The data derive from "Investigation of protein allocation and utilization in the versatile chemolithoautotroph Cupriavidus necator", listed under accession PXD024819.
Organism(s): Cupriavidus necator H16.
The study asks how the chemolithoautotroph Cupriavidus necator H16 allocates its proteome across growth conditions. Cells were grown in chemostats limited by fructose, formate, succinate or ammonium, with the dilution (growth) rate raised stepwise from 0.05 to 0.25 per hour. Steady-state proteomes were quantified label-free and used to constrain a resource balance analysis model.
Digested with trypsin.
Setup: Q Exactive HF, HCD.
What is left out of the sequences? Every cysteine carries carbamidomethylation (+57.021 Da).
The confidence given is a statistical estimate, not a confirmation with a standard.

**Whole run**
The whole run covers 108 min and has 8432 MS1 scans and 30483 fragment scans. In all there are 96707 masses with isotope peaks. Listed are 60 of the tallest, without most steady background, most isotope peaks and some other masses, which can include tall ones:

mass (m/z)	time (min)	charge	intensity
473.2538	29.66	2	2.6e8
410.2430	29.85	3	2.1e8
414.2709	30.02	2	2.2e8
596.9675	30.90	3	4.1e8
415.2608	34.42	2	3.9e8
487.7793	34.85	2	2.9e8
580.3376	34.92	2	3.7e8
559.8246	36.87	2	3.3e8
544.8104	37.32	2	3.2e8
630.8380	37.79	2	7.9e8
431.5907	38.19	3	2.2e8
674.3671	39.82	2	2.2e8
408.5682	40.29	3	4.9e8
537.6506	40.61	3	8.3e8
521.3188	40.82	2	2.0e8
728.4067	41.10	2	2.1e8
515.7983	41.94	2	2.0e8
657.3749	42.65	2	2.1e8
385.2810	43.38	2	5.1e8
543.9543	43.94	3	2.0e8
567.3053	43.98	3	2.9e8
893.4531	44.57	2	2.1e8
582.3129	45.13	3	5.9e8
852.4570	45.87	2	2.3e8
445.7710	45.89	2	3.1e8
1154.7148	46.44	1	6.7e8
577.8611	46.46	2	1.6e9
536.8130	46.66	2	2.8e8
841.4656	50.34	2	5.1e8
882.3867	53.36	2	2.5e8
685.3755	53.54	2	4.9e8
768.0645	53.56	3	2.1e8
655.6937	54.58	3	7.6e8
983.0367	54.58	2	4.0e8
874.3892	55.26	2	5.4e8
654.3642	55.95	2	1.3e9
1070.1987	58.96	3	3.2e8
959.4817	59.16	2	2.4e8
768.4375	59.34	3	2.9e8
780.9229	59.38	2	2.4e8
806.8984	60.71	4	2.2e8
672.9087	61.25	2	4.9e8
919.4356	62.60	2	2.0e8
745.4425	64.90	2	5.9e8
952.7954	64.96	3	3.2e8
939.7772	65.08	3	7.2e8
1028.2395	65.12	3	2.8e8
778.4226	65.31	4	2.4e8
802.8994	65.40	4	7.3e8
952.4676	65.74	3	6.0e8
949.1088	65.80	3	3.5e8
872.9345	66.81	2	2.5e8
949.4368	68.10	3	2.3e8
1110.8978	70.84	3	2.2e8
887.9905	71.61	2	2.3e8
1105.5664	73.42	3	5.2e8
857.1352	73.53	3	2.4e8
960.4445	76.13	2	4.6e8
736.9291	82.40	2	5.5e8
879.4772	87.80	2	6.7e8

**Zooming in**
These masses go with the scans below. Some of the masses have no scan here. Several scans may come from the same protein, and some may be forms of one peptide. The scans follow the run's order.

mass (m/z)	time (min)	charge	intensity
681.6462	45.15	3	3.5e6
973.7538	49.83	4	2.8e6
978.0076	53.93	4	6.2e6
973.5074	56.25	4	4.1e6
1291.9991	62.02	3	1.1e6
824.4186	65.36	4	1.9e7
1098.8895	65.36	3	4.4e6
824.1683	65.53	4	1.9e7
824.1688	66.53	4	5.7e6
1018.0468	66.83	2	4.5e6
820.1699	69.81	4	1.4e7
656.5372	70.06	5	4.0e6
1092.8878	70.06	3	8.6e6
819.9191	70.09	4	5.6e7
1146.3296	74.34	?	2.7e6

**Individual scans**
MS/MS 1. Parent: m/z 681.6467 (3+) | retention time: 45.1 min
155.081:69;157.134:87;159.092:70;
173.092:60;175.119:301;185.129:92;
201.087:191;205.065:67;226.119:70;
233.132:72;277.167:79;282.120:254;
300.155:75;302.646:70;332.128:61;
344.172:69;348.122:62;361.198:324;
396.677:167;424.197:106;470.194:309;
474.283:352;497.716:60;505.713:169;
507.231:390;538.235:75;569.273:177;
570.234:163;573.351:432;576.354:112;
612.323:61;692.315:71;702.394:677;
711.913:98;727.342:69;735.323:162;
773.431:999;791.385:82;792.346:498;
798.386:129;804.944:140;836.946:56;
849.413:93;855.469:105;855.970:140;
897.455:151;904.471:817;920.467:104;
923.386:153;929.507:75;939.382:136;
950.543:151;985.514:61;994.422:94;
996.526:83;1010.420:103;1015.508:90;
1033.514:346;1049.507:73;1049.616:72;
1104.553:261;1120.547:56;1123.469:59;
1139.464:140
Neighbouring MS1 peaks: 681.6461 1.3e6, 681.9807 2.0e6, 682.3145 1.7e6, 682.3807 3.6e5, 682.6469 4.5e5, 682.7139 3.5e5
Ion assignments: y1 +R at 175.119, y2 +W at 361.198, y3 +L at 474.283, y4 +V at 573.351, y5 +E at 702.394, y6 +A at 773.431, y7 +M at 904.471, y8 +E at 1033.514, y9 +A at 1104.553, b3 +SGH at 282.120, b6 +PGA at 507.231, b7 2+ +P at 302.646, b8 +M at 735.323, b9 +G at 792.346, b9 2+ at 396.677, b10 +M[Oxidation] at 939.382, b10 2+ at 470.194, b11 +A at 1010.420, b11 2+ at 505.713, b12 +E at 1139.464, b12 2+ at 570.234, y2-NH3 at 344.172, y8-H2O at 1015.508, internal-PG at 155.081, internal-AE-CO at 173.092, internal-AE at 201.087, internal-GM[Oxidation] at 205.065, internal-PGA at 226.119, internal-AEV at 300.155, internal-AEM at 332.128, internal-M[Oxidation]AE at 348.122, W immonium at 159.092
Candidate peptides:
1. SGHPGAPMGM[Oxidation]AEMAEVLWR, very high, 99%
Protein: Transketolase, chromosomal (cbbTC, P21725)

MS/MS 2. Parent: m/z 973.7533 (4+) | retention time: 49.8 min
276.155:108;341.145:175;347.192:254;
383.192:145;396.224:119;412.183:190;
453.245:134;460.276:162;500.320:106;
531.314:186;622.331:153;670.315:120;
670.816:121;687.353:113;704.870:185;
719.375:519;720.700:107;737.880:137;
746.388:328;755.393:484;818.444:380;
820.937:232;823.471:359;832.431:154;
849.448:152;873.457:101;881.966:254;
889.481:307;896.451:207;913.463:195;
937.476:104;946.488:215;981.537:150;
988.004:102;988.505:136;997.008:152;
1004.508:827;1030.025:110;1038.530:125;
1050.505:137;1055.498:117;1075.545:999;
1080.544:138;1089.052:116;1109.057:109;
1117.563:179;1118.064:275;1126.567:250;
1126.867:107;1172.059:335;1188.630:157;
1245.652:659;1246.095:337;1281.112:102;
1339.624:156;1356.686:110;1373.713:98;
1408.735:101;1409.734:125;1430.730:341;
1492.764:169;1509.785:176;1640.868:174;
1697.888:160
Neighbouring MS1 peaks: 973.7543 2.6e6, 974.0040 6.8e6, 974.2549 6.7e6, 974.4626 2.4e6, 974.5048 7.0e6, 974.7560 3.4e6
Ion assignments: y2 +EK at 276.155, y3 +A at 347.192, y4 +L at 460.276, y5 +A at 531.314, y8 +VGM at 818.444, y9 +A at 889.481, y10 +N[Deamidated] at 1004.508, y11 +A at 1075.545, y12 +L at 1188.630, y13 +G at 1245.652, y14 +Q at 1373.713, y14 2+ at 687.353, y15 +G at 1430.730, y17 +PL at 1640.868, y17 2+ at 820.937, y18 +G at 1697.888, y18 2+ at 849.448, b6 at 622.331, b9 +PGH at 913.463, b14 at 1408.735, b14 2+ at 704.870, b15 +T at 1509.785, b15 2+ at 755.393, b17 2+ +PG at 832.431, b18 2+ +V at 881.966, b19 2+ +E at 946.488, b20 2+ +T at 997.008, b23 2+ +TTG at 1126.567, y14-NH3 at 1356.686, b15-NH3 at 1492.764, b15-H2O 2+ at 746.388, b18-NH3 2+ at 873.457, b19-H2O 2+ at 937.476, b20-H2O 2+ at 988.004, b20-NH3 2+ at 988.505, b21-H2O 2+ at 1038.530, b22-H2O 2+ at 1089.052, b23-H2O 2+ at 1117.563, b23-NH3 2+ at 1118.064, internal-PGVE at 383.192, internal-PLGQ at 396.224, internal-PLGQG at 453.245, b14 isotope at 1409.734
Candidate peptides:
1. QLHAATPGHPELGVTPGVETTTGPLGQGLAN[Deamidated]AVGMALAEK, very high, 99%
Protein: Transketolase, chromosomal (cbbTC, P21725)

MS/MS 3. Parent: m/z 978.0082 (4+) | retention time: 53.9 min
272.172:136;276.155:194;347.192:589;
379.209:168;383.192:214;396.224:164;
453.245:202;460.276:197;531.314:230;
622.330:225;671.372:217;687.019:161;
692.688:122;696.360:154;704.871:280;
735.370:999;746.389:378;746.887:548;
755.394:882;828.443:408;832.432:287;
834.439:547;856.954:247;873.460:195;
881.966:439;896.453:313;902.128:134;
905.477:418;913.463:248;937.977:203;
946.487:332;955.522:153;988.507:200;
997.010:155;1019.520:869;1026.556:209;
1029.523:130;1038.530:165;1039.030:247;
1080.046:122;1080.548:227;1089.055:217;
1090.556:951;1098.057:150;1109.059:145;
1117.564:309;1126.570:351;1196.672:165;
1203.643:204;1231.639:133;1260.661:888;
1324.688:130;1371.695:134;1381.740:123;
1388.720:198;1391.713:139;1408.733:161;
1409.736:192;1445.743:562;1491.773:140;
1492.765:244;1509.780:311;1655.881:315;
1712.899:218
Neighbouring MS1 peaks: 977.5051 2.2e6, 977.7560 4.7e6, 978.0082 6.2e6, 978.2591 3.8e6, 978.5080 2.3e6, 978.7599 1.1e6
Ion assignments: y2 +EK at 276.155, y3 +A at 347.192, y4 +L at 460.276, y5 +A at 531.314, y7 +GM[Oxidation] at 735.370, y8 +V at 834.439, y9 +A at 905.477, y9 2+ at 453.245, y10 +N at 1019.520, y11 +A at 1090.556, y12 +L at 1203.643, y13 +G at 1260.661, y14 +Q at 1388.720, y15 +G at 1445.743, y17 +PL at 1655.881, y17 2+ at 828.443, y18 +G at 1712.899, y18 2+ at 856.954, b3 +QLH at 379.209, b6 +AAT at 622.330, b9 +PGH at 913.463, b14 at 1408.733, b14 2+ at 704.871, b15 +T at 1509.780, b15 2+ at 755.394, b17 2+ +PG at 832.432, b18 2+ +V at 881.966, b19 2+ +E at 946.487, b20 2+ +T at 997.010, b22 2+ +TT at 1098.057, b23 2+ +G at 1126.570, b25 2+ +PL at 1231.639, b28 3+ +GQG at 902.128, y7-CH4SO at 671.372, y10-CH4SO at 955.522, y11-CH4SO at 1026.556, y14-NH3 at 1371.695, y15-CH4SO at 1381.740, b14-NH3 at 1391.713, b14-NH3 2+ at 696.360, b15-H2O at 1491.773, b15-NH3 at 1492.765, b15-H2O 2+ at 746.389, b15-NH3 2+ at 746.887, b18-NH3 2+ at 873.460, b19-NH3 2+ at 937.977, b21-H2O 2+ at 1038.530, b21-NH3 2+ at 1039.030, b22-H2O 2+ at 1089.055, b23-H2O 2+ at 1117.564, internal-PGVE at 383.192, internal-PLGQ at 396.224, b14 isotope at 1409.736
Candidate peptides:
1. QLHAATPGHPELGVTPGVETTTGPLGQGLANAVGM[Oxidation]ALAEK picked at isotope +2, very high, 99%
Protein: Transketolase, chromosomal (cbbTC, P21725)

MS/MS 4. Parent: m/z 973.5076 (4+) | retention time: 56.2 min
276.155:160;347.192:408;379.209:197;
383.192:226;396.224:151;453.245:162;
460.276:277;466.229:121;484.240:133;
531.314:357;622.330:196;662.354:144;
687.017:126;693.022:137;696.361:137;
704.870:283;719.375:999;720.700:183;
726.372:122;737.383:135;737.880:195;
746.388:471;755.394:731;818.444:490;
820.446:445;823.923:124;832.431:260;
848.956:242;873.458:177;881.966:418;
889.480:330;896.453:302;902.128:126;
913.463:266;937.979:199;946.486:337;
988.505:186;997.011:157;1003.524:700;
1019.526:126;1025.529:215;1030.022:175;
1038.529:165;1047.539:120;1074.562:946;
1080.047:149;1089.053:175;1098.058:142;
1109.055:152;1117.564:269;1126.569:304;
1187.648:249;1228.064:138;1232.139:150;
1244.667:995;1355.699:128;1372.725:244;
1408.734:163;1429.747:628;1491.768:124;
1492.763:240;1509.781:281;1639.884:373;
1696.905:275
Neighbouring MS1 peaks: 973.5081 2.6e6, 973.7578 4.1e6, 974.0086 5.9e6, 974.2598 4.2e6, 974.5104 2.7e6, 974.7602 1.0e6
Against scan 2, the neutral mass is about 0.98 Da lighter. The peaks in common include that scan's b20 2+, b23 2+, y2, y3, y4, y5, y8 and y9. Shifted by that mass: scan 2's y10 to 1003.524, y11 to 1074.562, y12 to 1187.648, y13 to 1244.667, y14 to 1372.725.
Ion assignments: y2 +EK at 276.155, y3 +A at 347.192, y4 +L at 460.276, y5 +A at 531.314, y6 +M at 662.354, y8 +VG at 818.444, y9 +A at 889.480, y10 +N at 1003.524, y11 +A at 1074.562, y12 +L at 1187.648, y13 +G at 1244.667, y14 +Q at 1372.725, y15 +G at 1429.747, y17 +PL at 1639.884, y17 2+ at 820.446, y18 +G at 1696.905, y18 2+ at 848.956, b3 +QLH at 379.209, b6 +AAT at 622.330, b9 +PGH at 913.463, b14 at 1408.734, b14 2+ at 704.870, b15 +T at 1509.781, b15 2+ at 755.394, b17 2+ +PG at 832.431, b18 2+ +V at 881.966, b19 2+ +E at 946.486, b20 2+ +T at 997.011, b21 2+ +T at 1047.539, b22 2+ +T at 1098.058, b23 2+ +G at 1126.569, b28 3+ at 902.128, y14-NH3 at 1355.699, b14-NH3 2+ at 696.361, b15-H2O at 1491.768, b15-NH3 at 1492.763, b15-H2O 2+ at 746.388, b17-NH3 2+ at 823.923, b18-NH3 2+ at 873.458, b19-NH3 2+ at 937.979, b20-NH3 2+ at 988.505, b21-H2O 2+ at 1038.529, b22-H2O 2+ at 1089.053, b23-H2O 2+ at 1117.564, internal-PGVE at 383.192, internal-PLGQ at 396.224, internal-PLGQG at 453.245, internal-PGVET at 484.240
Candidate peptides:
1. QLHAATPGHPELGVTPGVETTTGPLGQGLANAVGMALAEK, very high, 99%
Protein: Transketolase, chromosomal (cbbTC, P21725)

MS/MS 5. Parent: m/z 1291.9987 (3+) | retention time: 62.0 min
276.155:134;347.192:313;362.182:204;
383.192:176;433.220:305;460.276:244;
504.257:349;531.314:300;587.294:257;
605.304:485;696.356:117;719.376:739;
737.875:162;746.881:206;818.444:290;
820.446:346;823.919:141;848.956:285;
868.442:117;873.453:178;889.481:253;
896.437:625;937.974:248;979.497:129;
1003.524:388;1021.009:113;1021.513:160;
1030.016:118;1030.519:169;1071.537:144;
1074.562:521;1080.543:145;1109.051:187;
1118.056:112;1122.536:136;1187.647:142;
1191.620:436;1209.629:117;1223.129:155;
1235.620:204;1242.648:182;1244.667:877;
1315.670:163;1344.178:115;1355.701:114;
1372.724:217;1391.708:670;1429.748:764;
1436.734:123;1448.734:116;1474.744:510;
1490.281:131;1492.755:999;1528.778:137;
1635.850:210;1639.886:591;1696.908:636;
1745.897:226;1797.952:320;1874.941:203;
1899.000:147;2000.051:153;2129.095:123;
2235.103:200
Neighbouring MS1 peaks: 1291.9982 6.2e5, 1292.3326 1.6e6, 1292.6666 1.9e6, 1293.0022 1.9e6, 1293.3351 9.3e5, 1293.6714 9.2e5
Against scan 4, this peptide measures about 17.03 Da lighter. The peaks in common include scan 4's y12, y13, y14, y15, y17, y17 2+, y18 and y18 2+. Moved by the same mass, divided by the ion's charge: scan 4's b3 to 362.182, b6 to 605.304, b9 to 896.437, b14 to 1391.708, b14 2+ to 696.356.
Ion assignments: y2 +EK at 276.155, y3 +A at 347.192, y4 +L at 460.276, y5 +A at 531.314, y7 +GM at 719.376, y8 +V at 818.444, y9 +A at 889.481, y10 +N at 1003.524, y11 +A at 1074.562, y12 +L at 1187.647, y13 +G at 1244.667, y14 +Q at 1372.724, y15 +G at 1429.748, y17 +PL at 1639.886, y17 2+ at 820.446, y18 +G at 1696.908, y18 2+ at 848.956, y19 +T at 1797.952, y20 +T at 1899.000, y21 +T at 2000.051, y22 +E at 2129.095, y25 2+ +PGV at 1191.620, b3 +[Gln->pyro-Glu]-QLH at 362.182, b4 +A at 433.220, b5 +A at 504.257, b6 +T at 605.304, b9 +PGH at 896.437, b11 +PE at 1122.536, b12 +L at 1235.620, b14 +GV at 1391.708, b14 2+ at 696.356, b15 +T at 1492.755, b15 2+ at 746.881, b17 2+ +PG at 823.919, b18 +V at 1745.897, b18 2+ at 873.453, b19 +E at 1874.941, b19 2+ at 937.974, b23 at 2235.103, b23 2+ at 1118.056, b25 2+ +PL at 1223.129, b27 2+ +GQ at 1315.670, b28 2+ +G at 1344.178, b32 2+ at 1528.778, y14-NH3 at 1355.701, b6-H2O at 587.294, b15-H2O at 1474.744, b15-H2O 2+ at 737.875, b20-H2O 2+ at 979.497, b21-H2O 2+ at 1030.016, b22-H2O 2+ at 1080.543, b23-H2O 2+ at 1109.051, a9 at 868.442, internal-PGVE at 383.192, b21-H2O 2+ isotope at 1030.519
Candidate peptides:
1. [Gln->pyro-Glu]-QLHAATPGHPELGVTPGVETTTGPLGQGLANAVGMALAEK, very high, 99%
Protein: Transketolase, chromosomal (cbbTC, P21725)

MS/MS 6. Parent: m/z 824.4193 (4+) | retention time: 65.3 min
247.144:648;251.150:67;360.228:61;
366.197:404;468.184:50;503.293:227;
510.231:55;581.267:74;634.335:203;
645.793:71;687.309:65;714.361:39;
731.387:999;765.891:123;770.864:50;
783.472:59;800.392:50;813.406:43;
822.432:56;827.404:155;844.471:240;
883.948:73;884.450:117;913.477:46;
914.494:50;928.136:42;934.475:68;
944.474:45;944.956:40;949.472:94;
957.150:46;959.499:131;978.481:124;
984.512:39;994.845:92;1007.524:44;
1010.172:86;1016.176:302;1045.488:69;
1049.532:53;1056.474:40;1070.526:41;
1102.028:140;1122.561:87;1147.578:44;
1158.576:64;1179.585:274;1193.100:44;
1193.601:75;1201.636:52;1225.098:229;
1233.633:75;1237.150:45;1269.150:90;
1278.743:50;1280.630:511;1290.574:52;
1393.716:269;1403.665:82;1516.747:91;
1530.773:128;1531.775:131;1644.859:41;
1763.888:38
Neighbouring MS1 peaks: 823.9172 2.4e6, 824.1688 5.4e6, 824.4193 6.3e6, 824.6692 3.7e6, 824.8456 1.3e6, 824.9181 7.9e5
Ion assignments: y4 at 503.293, y5 +M at 634.335, y6 +P at 731.387, y6 2+ at 366.197, y7 +L at 844.471, y8 +D at 959.499, y9 +Y at 1122.561, y10 +G at 1179.585, y11 +T at 1280.630, y12 +L at 1393.716, y13 +H at 1530.773, y13 2+ at 765.891, y14 2+ +L at 822.432, y16 2+ +AL at 914.494, y21 2+ at 1233.633, y22 2+ +A at 1269.150, y25 3+ +N[Deamidated]GH at 949.472, y26 3+ +S at 978.481, y27 3+ +L at 1016.176, b2 +FV at 247.144, b3 +L at 360.228, b8 at 827.404, b22 2+ at 1225.098, y6-NH3 at 714.361, y21-CH4SO 2+ at 1201.636, y22-CH4SO 2+ at 1237.150, b21-H2O 2+ at 1158.576, internal-LH at 251.150, y13 isotope at 1531.775
Candidate peptides:
1. FVLSN[Deamidated]GHASM[Oxidation]LQYALLHLTGYDLPMSQLR picked at isotope +2, high, 90%
Protein: Transketolase, chromosomal (cbbTC, P21725) (or a close relative)

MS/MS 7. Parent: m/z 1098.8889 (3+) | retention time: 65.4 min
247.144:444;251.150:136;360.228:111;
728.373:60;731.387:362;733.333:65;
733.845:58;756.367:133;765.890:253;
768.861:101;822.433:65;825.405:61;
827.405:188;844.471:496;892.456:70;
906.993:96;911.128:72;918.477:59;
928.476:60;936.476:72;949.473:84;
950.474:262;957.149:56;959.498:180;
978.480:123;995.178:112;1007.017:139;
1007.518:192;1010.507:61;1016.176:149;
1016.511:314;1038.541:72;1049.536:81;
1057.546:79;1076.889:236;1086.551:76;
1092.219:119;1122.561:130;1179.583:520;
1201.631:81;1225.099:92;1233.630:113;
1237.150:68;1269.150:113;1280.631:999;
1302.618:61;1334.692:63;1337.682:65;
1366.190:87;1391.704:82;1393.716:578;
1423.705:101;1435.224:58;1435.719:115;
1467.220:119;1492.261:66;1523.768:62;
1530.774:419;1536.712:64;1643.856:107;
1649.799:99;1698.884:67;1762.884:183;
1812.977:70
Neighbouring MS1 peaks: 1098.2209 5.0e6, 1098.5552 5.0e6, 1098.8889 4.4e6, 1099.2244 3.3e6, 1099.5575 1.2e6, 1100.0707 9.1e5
Ion assignments: y6 at 731.387, y7 +L at 844.471, y8 +D at 959.498, y9 +Y at 1122.561, y10 +G at 1179.583, y11 +T at 1280.631, y12 +L at 1393.716, y13 +H at 1530.774, y13 2+ at 765.890, y14 +L at 1643.856, y14 2+ at 822.433, y21 2+ at 1233.630, y22 2+ +A at 1269.150, y23 2+ +H at 1337.682, y24 2+ +G at 1366.190, y25 2+ +N[Deamidated] at 1423.705, y26 2+ +S at 1467.220, y26 3+ at 978.480, y27 2+ +L at 1523.768, y27 3+ at 1016.176, b2 +FV at 247.144, b3 +L at 360.228, b7 at 756.367, b8 +A at 827.405, b12 at 1302.618, b14 +YA at 1536.712, b14 2+ at 768.861, b15 +L at 1649.799, b15 2+ at 825.405, b16 +L at 1762.884, b17 2+ +H at 950.474, b18 2+ +L at 1007.017, b19 2+ +T at 1057.546, b22 2+ +GYD at 1225.099, y21-CH4SO 2+ at 1201.631, y22-CH4SO 2+ at 1237.150, y25-CH4SO 2+ at 1391.704, y26-CH4SO 2+ at 1435.224, b16-CH4SO at 1698.884, a7 at 728.373, parent-CH4SO 3+ at 1076.889, parent-H2O 3+ at 1092.219, internal-LH at 251.150, b18 2+ isotope at 1007.518, y27 3+ isotope at 1016.511, y26-CH4SO 2+ isotope at 1435.719
Candidate peptides:
1. FVLSN[Deamidated]GHASM[Oxidation]LQYALLHLTGYDLPMSQLR picked at isotope +2, high, 90%
Protein: Transketolase, chromosomal (cbbTC, P21725) (or a close relative)

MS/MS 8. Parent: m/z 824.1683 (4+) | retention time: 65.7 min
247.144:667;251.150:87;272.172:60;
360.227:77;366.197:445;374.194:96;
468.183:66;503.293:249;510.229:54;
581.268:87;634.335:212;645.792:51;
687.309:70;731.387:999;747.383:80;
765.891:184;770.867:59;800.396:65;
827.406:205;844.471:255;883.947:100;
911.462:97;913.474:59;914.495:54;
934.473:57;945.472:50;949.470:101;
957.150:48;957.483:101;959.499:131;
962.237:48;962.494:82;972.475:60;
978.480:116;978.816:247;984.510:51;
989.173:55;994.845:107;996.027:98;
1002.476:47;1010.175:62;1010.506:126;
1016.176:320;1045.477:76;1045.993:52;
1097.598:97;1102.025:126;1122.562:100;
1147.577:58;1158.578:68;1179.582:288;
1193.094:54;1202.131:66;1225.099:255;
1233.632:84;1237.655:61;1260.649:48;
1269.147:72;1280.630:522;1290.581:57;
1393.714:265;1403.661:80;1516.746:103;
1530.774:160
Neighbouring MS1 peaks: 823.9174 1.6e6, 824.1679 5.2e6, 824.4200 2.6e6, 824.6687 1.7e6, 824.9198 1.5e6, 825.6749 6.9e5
Ion assignments: y4 at 503.293, y5 +M at 634.335, y6 +P at 731.387, y6 2+ at 366.197, y7 +L at 844.471, y8 +D at 959.499, y9 +Y at 1122.562, y10 +G at 1179.582, y11 +T at 1280.630, y12 +L at 1393.714, y13 +H at 1530.774, y13 2+ at 765.891, y16 2+ +ALL at 914.495, y17 2+ +Y at 996.027, y21 2+ at 1233.632, y22 2+ +A at 1269.147, y25 3+ +N[Deamidated]GH at 949.470, y26 3+ +S at 978.480, y27 3+ +L at 1016.176, b2 +FV at 247.144, b3 +L at 360.227, b8 at 827.406, b22 2+ at 1225.099, b21-H2O 2+ at 1158.578, internal-LH at 251.150, y26 3+ isotope at 978.816
Candidate peptides:
1. FVLSN[Deamidated]GHASM[Oxidation]LQYALLHLTGYDLPMSQLR picked at isotope +1, high, 90%
Protein: Transketolase, chromosomal (cbbTC, P21725) (or a close relative)

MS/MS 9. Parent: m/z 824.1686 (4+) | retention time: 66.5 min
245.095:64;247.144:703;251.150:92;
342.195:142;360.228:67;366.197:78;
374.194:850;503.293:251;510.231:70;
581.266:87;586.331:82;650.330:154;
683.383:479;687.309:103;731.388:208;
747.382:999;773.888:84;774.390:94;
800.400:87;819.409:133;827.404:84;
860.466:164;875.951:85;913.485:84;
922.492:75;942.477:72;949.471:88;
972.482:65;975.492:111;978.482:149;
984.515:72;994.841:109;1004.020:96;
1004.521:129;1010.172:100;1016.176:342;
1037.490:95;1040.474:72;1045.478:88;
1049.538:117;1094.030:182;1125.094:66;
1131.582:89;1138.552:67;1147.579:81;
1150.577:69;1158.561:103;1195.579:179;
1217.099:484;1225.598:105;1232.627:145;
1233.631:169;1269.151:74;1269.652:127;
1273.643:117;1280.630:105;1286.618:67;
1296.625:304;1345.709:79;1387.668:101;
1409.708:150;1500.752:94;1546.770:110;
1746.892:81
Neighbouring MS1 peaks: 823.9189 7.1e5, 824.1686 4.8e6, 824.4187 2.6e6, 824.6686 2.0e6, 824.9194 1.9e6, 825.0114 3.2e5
Ion assignments: y4 at 503.293, y5 +M[Oxidation] at 650.330, y6 +P at 747.382, y6 2+ at 374.194, y7 +L at 860.466, y8 +D at 975.492, y9 +Y at 1138.552, y10 +G at 1195.579, y11 +T at 1296.625, y12 +L at 1409.708, y13 +H at 1546.770, y13 2+ at 773.888, y16 2+ +ALL at 922.492, y17 2+ +Y at 1004.020, y21 2+ at 1233.631, y22 2+ +A at 1269.151, y25 3+ +N[Deamidated]GH at 949.471, y26 3+ +S at 978.482, y27 3+ +L at 1016.176, b2 +FV at 247.144, b3 +L at 360.228, b8 at 827.404, b10 +SM at 1045.478, b11 +L at 1158.561, b12 +Q at 1286.618, b16 at 1746.892, b17 2+ +H at 942.477, b19 2+ +LT at 1049.538, b22 2+ +GYD at 1217.099, b23 2+ +L at 1273.643, y5-CH4SO at 586.331, y6-CH4SO at 683.383, y6-CH4SO 2+ at 342.195, y10-CH4SO at 1131.582, y11-CH4SO at 1232.627, y12-CH4SO at 1345.709, y16-H2O 2+ at 913.485, b21-H2O 2+ at 1150.577, parent-H2O 4+ at 819.409, internal-PM[Oxidation] at 245.095, internal-LH at 251.150, y13 2+ isotope at 774.390, y17 2+ isotope at 1004.521, y22 2+ isotope at 1269.652
Candidate peptides:
1. FVLSN[Deamidated]GHASMLQYALLHLTGYDLPM[Oxidation]SQLR picked at isotope +1, high, 90%
Protein: Transketolase, chromosomal (cbbTC, P21725) (or a close relative)

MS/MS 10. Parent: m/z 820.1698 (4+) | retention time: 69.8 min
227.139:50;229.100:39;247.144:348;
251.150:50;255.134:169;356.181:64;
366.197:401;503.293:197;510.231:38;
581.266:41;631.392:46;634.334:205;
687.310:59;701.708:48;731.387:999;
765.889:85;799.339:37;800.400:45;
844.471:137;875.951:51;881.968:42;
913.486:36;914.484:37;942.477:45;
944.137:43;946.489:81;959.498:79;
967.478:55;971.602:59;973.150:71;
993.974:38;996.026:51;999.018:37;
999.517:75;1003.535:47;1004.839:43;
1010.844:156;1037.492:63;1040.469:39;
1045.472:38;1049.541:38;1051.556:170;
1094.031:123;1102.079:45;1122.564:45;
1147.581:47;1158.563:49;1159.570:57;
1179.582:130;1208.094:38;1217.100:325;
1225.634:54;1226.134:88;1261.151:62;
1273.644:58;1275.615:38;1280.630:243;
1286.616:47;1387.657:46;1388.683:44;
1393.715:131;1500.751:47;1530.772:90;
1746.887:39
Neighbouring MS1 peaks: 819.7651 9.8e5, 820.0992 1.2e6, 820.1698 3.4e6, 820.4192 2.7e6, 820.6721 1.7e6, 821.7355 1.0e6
Ion assignments: y4 at 503.293, y5 +M at 634.334, y6 +P at 731.387, y6 2+ at 366.197, y7 +L at 844.471, y8 +D at 959.498, y9 +Y at 1122.564, y10 +G at 1179.582, y11 +T at 1280.630, y12 +L at 1393.715, y13 +H at 1530.772, y13 2+ at 765.889, y16 2+ +ALL at 914.484, y17 2+ +Y at 996.026, y21 2+ at 1225.634, y22 2+ +A at 1261.151, y25 3+ +N[Deamidated]GH at 944.137, y26 3+ +S at 973.150, y27 3+ +L at 1010.844, b2 +FV at 247.144, b10 at 1045.472, b11 +L at 1158.563, b12 +Q at 1286.616, b16 at 1746.887, b17 2+ +H at 942.477, b18 2+ +L at 999.018, b19 2+ +T at 1049.541, b22 2+ +GYD at 1217.100, b23 2+ +L at 1273.644, b22-H2O 2+ at 1208.094, internal-PM at 229.100, internal-LH at 251.150, b18 2+ isotope at 999.517, b11 isotope at 1159.570, y21 2+ isotope at 1226.134
Candidate peptides:
1. FVLSN[Deamidated]GHASMLQYALLHLTGYDLPMSQLR picked at isotope +1, high, 90%
Protein: Transketolase, chromosomal (cbbTC, P21725) (or a close relative)

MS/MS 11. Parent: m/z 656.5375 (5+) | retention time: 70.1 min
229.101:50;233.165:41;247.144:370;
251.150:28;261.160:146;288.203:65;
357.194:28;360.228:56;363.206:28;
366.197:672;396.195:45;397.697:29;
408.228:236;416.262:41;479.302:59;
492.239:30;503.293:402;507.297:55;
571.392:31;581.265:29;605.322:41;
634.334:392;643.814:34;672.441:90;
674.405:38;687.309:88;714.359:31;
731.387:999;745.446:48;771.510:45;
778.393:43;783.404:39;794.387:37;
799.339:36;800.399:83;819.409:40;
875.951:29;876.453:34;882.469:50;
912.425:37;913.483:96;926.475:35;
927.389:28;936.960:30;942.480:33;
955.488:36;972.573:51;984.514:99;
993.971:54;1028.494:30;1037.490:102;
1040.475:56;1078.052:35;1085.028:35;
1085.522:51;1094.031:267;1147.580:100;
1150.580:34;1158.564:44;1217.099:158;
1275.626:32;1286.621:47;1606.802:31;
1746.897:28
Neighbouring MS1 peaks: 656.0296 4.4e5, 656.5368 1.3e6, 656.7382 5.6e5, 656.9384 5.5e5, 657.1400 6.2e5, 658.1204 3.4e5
Ion assignments: y2 +LR at 288.203, y3 +Q at 416.262, y4 +S at 503.293, y5 +M at 634.334, y6 +P at 731.387, y6 2+ at 366.197, b2 +FV at 247.144, b3 +L at 360.228, b11 at 1158.564, b12 +Q at 1286.621, b12 2+ at 643.814, b16 at 1746.897, b17 2+ +H at 942.480, b20 2+ +LTG at 1078.052, b22 2+ +YD at 1217.099, y6-NH3 at 714.359, y6-H2O 2+ at 357.194, b21-H2O 2+ at 1150.580, internal-PM at 229.101, internal-LH at 251.150
Candidate peptides:
1. FVLSN[Deamidated]GHASMLQYALLHLTGYDLPMSQLR picked at isotope +2, high, 90%
Protein: Transketolase, chromosomal (cbbTC, P21725) (or a close relative)

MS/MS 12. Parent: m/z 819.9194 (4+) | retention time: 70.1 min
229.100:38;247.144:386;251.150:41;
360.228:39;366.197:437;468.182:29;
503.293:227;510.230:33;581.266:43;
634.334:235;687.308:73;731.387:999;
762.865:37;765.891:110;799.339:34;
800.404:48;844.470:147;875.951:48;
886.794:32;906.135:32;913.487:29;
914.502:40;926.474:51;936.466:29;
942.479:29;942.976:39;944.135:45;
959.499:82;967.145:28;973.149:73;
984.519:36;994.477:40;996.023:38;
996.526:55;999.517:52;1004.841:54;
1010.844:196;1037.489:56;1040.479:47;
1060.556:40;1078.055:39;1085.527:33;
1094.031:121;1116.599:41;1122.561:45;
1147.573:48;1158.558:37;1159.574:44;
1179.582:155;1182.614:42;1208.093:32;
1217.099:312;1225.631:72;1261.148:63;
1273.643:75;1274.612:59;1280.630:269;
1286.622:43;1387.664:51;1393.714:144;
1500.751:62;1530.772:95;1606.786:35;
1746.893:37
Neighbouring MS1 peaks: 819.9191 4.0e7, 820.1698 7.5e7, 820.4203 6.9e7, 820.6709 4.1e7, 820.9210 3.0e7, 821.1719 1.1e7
Ion assignments: y4 at 503.293, y5 +M at 634.334, y6 +P at 731.387, y6 2+ at 366.197, y7 +L at 844.470, y8 +D at 959.499, y9 +Y at 1122.561, y10 +G at 1179.582, y11 +T at 1280.630, y12 +L at 1393.714, y13 +H at 1530.772, y13 2+ at 765.891, y17 2+ at 996.023, y19 2+ +LQ at 1116.599, y21 2+ +SM at 1225.631, y22 2+ +A at 1261.148, y23 3+ +H at 886.794, y25 3+ +N[Deamidated]G at 944.135, y26 3+ +S at 973.149, y27 3+ +L at 1010.844, b2 +FV at 247.144, b3 +L at 360.228, b11 at 1158.558, b12 +Q at 1286.622, b16 at 1746.893, b17 2+ +H at 942.479, b20 2+ +LTG at 1078.055, b22 2+ +YD at 1217.099, b23 2+ +L at 1273.643, b22-H2O 2+ at 1208.093, internal-PM at 229.100, internal-LH at 251.150, b17 2+ isotope at 942.976, y17 2+ isotope at 996.526
Candidate peptides:
1. FVLSN[Deamidated]GHASMLQYALLHLTGYDLPMSQLR, high, 95%
Protein: Transketolase, chromosomal (cbbTC, P21725) (or a close relative)

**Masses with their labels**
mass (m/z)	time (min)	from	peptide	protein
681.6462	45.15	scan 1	SGHPGAPMGM[Oxidation]AEMAEVLWR	cbbTC
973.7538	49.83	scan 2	QLHAATPGHPELGVTPGVETTTGPLGQGLAN[Deamidated]AVGMALAEK	cbbTC
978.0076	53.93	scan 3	QLHAATPGHPELGVTPGVETTTGPLGQGLANAVGM[Oxidation]ALAEK picked at isotope +2	cbbTC
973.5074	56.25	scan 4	QLHAATPGHPELGVTPGVETTTGPLGQGLANAVGMALAEK	cbbTC
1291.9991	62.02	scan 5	[Gln->pyro-Glu]-QLHAATPGHPELGVTPGVETTTGPLGQGLANAVGMALAEK	cbbTC
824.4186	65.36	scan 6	FVLSN[Deamidated]GHASM[Oxidation]LQYALLHLTGYDLPMSQLR picked at isotope +2	cbbTC (or a close relative)
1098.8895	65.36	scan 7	FVLSN[Deamidated]GHASM[Oxidation]LQYALLHLTGYDLPMSQLR picked at isotope +2	cbbTC (or a close relative)
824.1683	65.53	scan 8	FVLSN[Deamidated]GHASM[Oxidation]LQYALLHLTGYDLPMSQLR picked at isotope +1	cbbTC (or a close relative)
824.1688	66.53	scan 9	FVLSN[Deamidated]GHASMLQYALLHLTGYDLPM[Oxidation]SQLR picked at isotope +1	cbbTC (or a close relative)
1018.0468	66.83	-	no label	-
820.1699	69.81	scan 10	FVLSN[Deamidated]GHASMLQYALLHLTGYDLPMSQLR picked at isotope +1	cbbTC (or a close relative)
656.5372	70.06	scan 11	FVLSN[Deamidated]GHASMLQYALLHLTGYDLPMSQLR picked at isotope +2	cbbTC (or a close relative)
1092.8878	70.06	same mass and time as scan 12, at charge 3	FVLSN[Deamidated]GHASMLQYALLHLTGYDLPMSQLR	cbbTC (or a close relative)
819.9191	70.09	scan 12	FVLSN[Deamidated]GHASMLQYALLHLTGYDLPMSQLR	cbbTC (or a close relative)
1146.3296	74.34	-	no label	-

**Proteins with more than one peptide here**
- Scans 1, 2, 3, 4, 5, 6, 7, 8, 9, 10, 11 and 12: 3 peptides of Transketolase, chromosomal (cbbTC, P21725). These scans cover residues 30-48, 66-94 and 98-137 of its 670 residues. 1 of the peptides could also come from a close relative.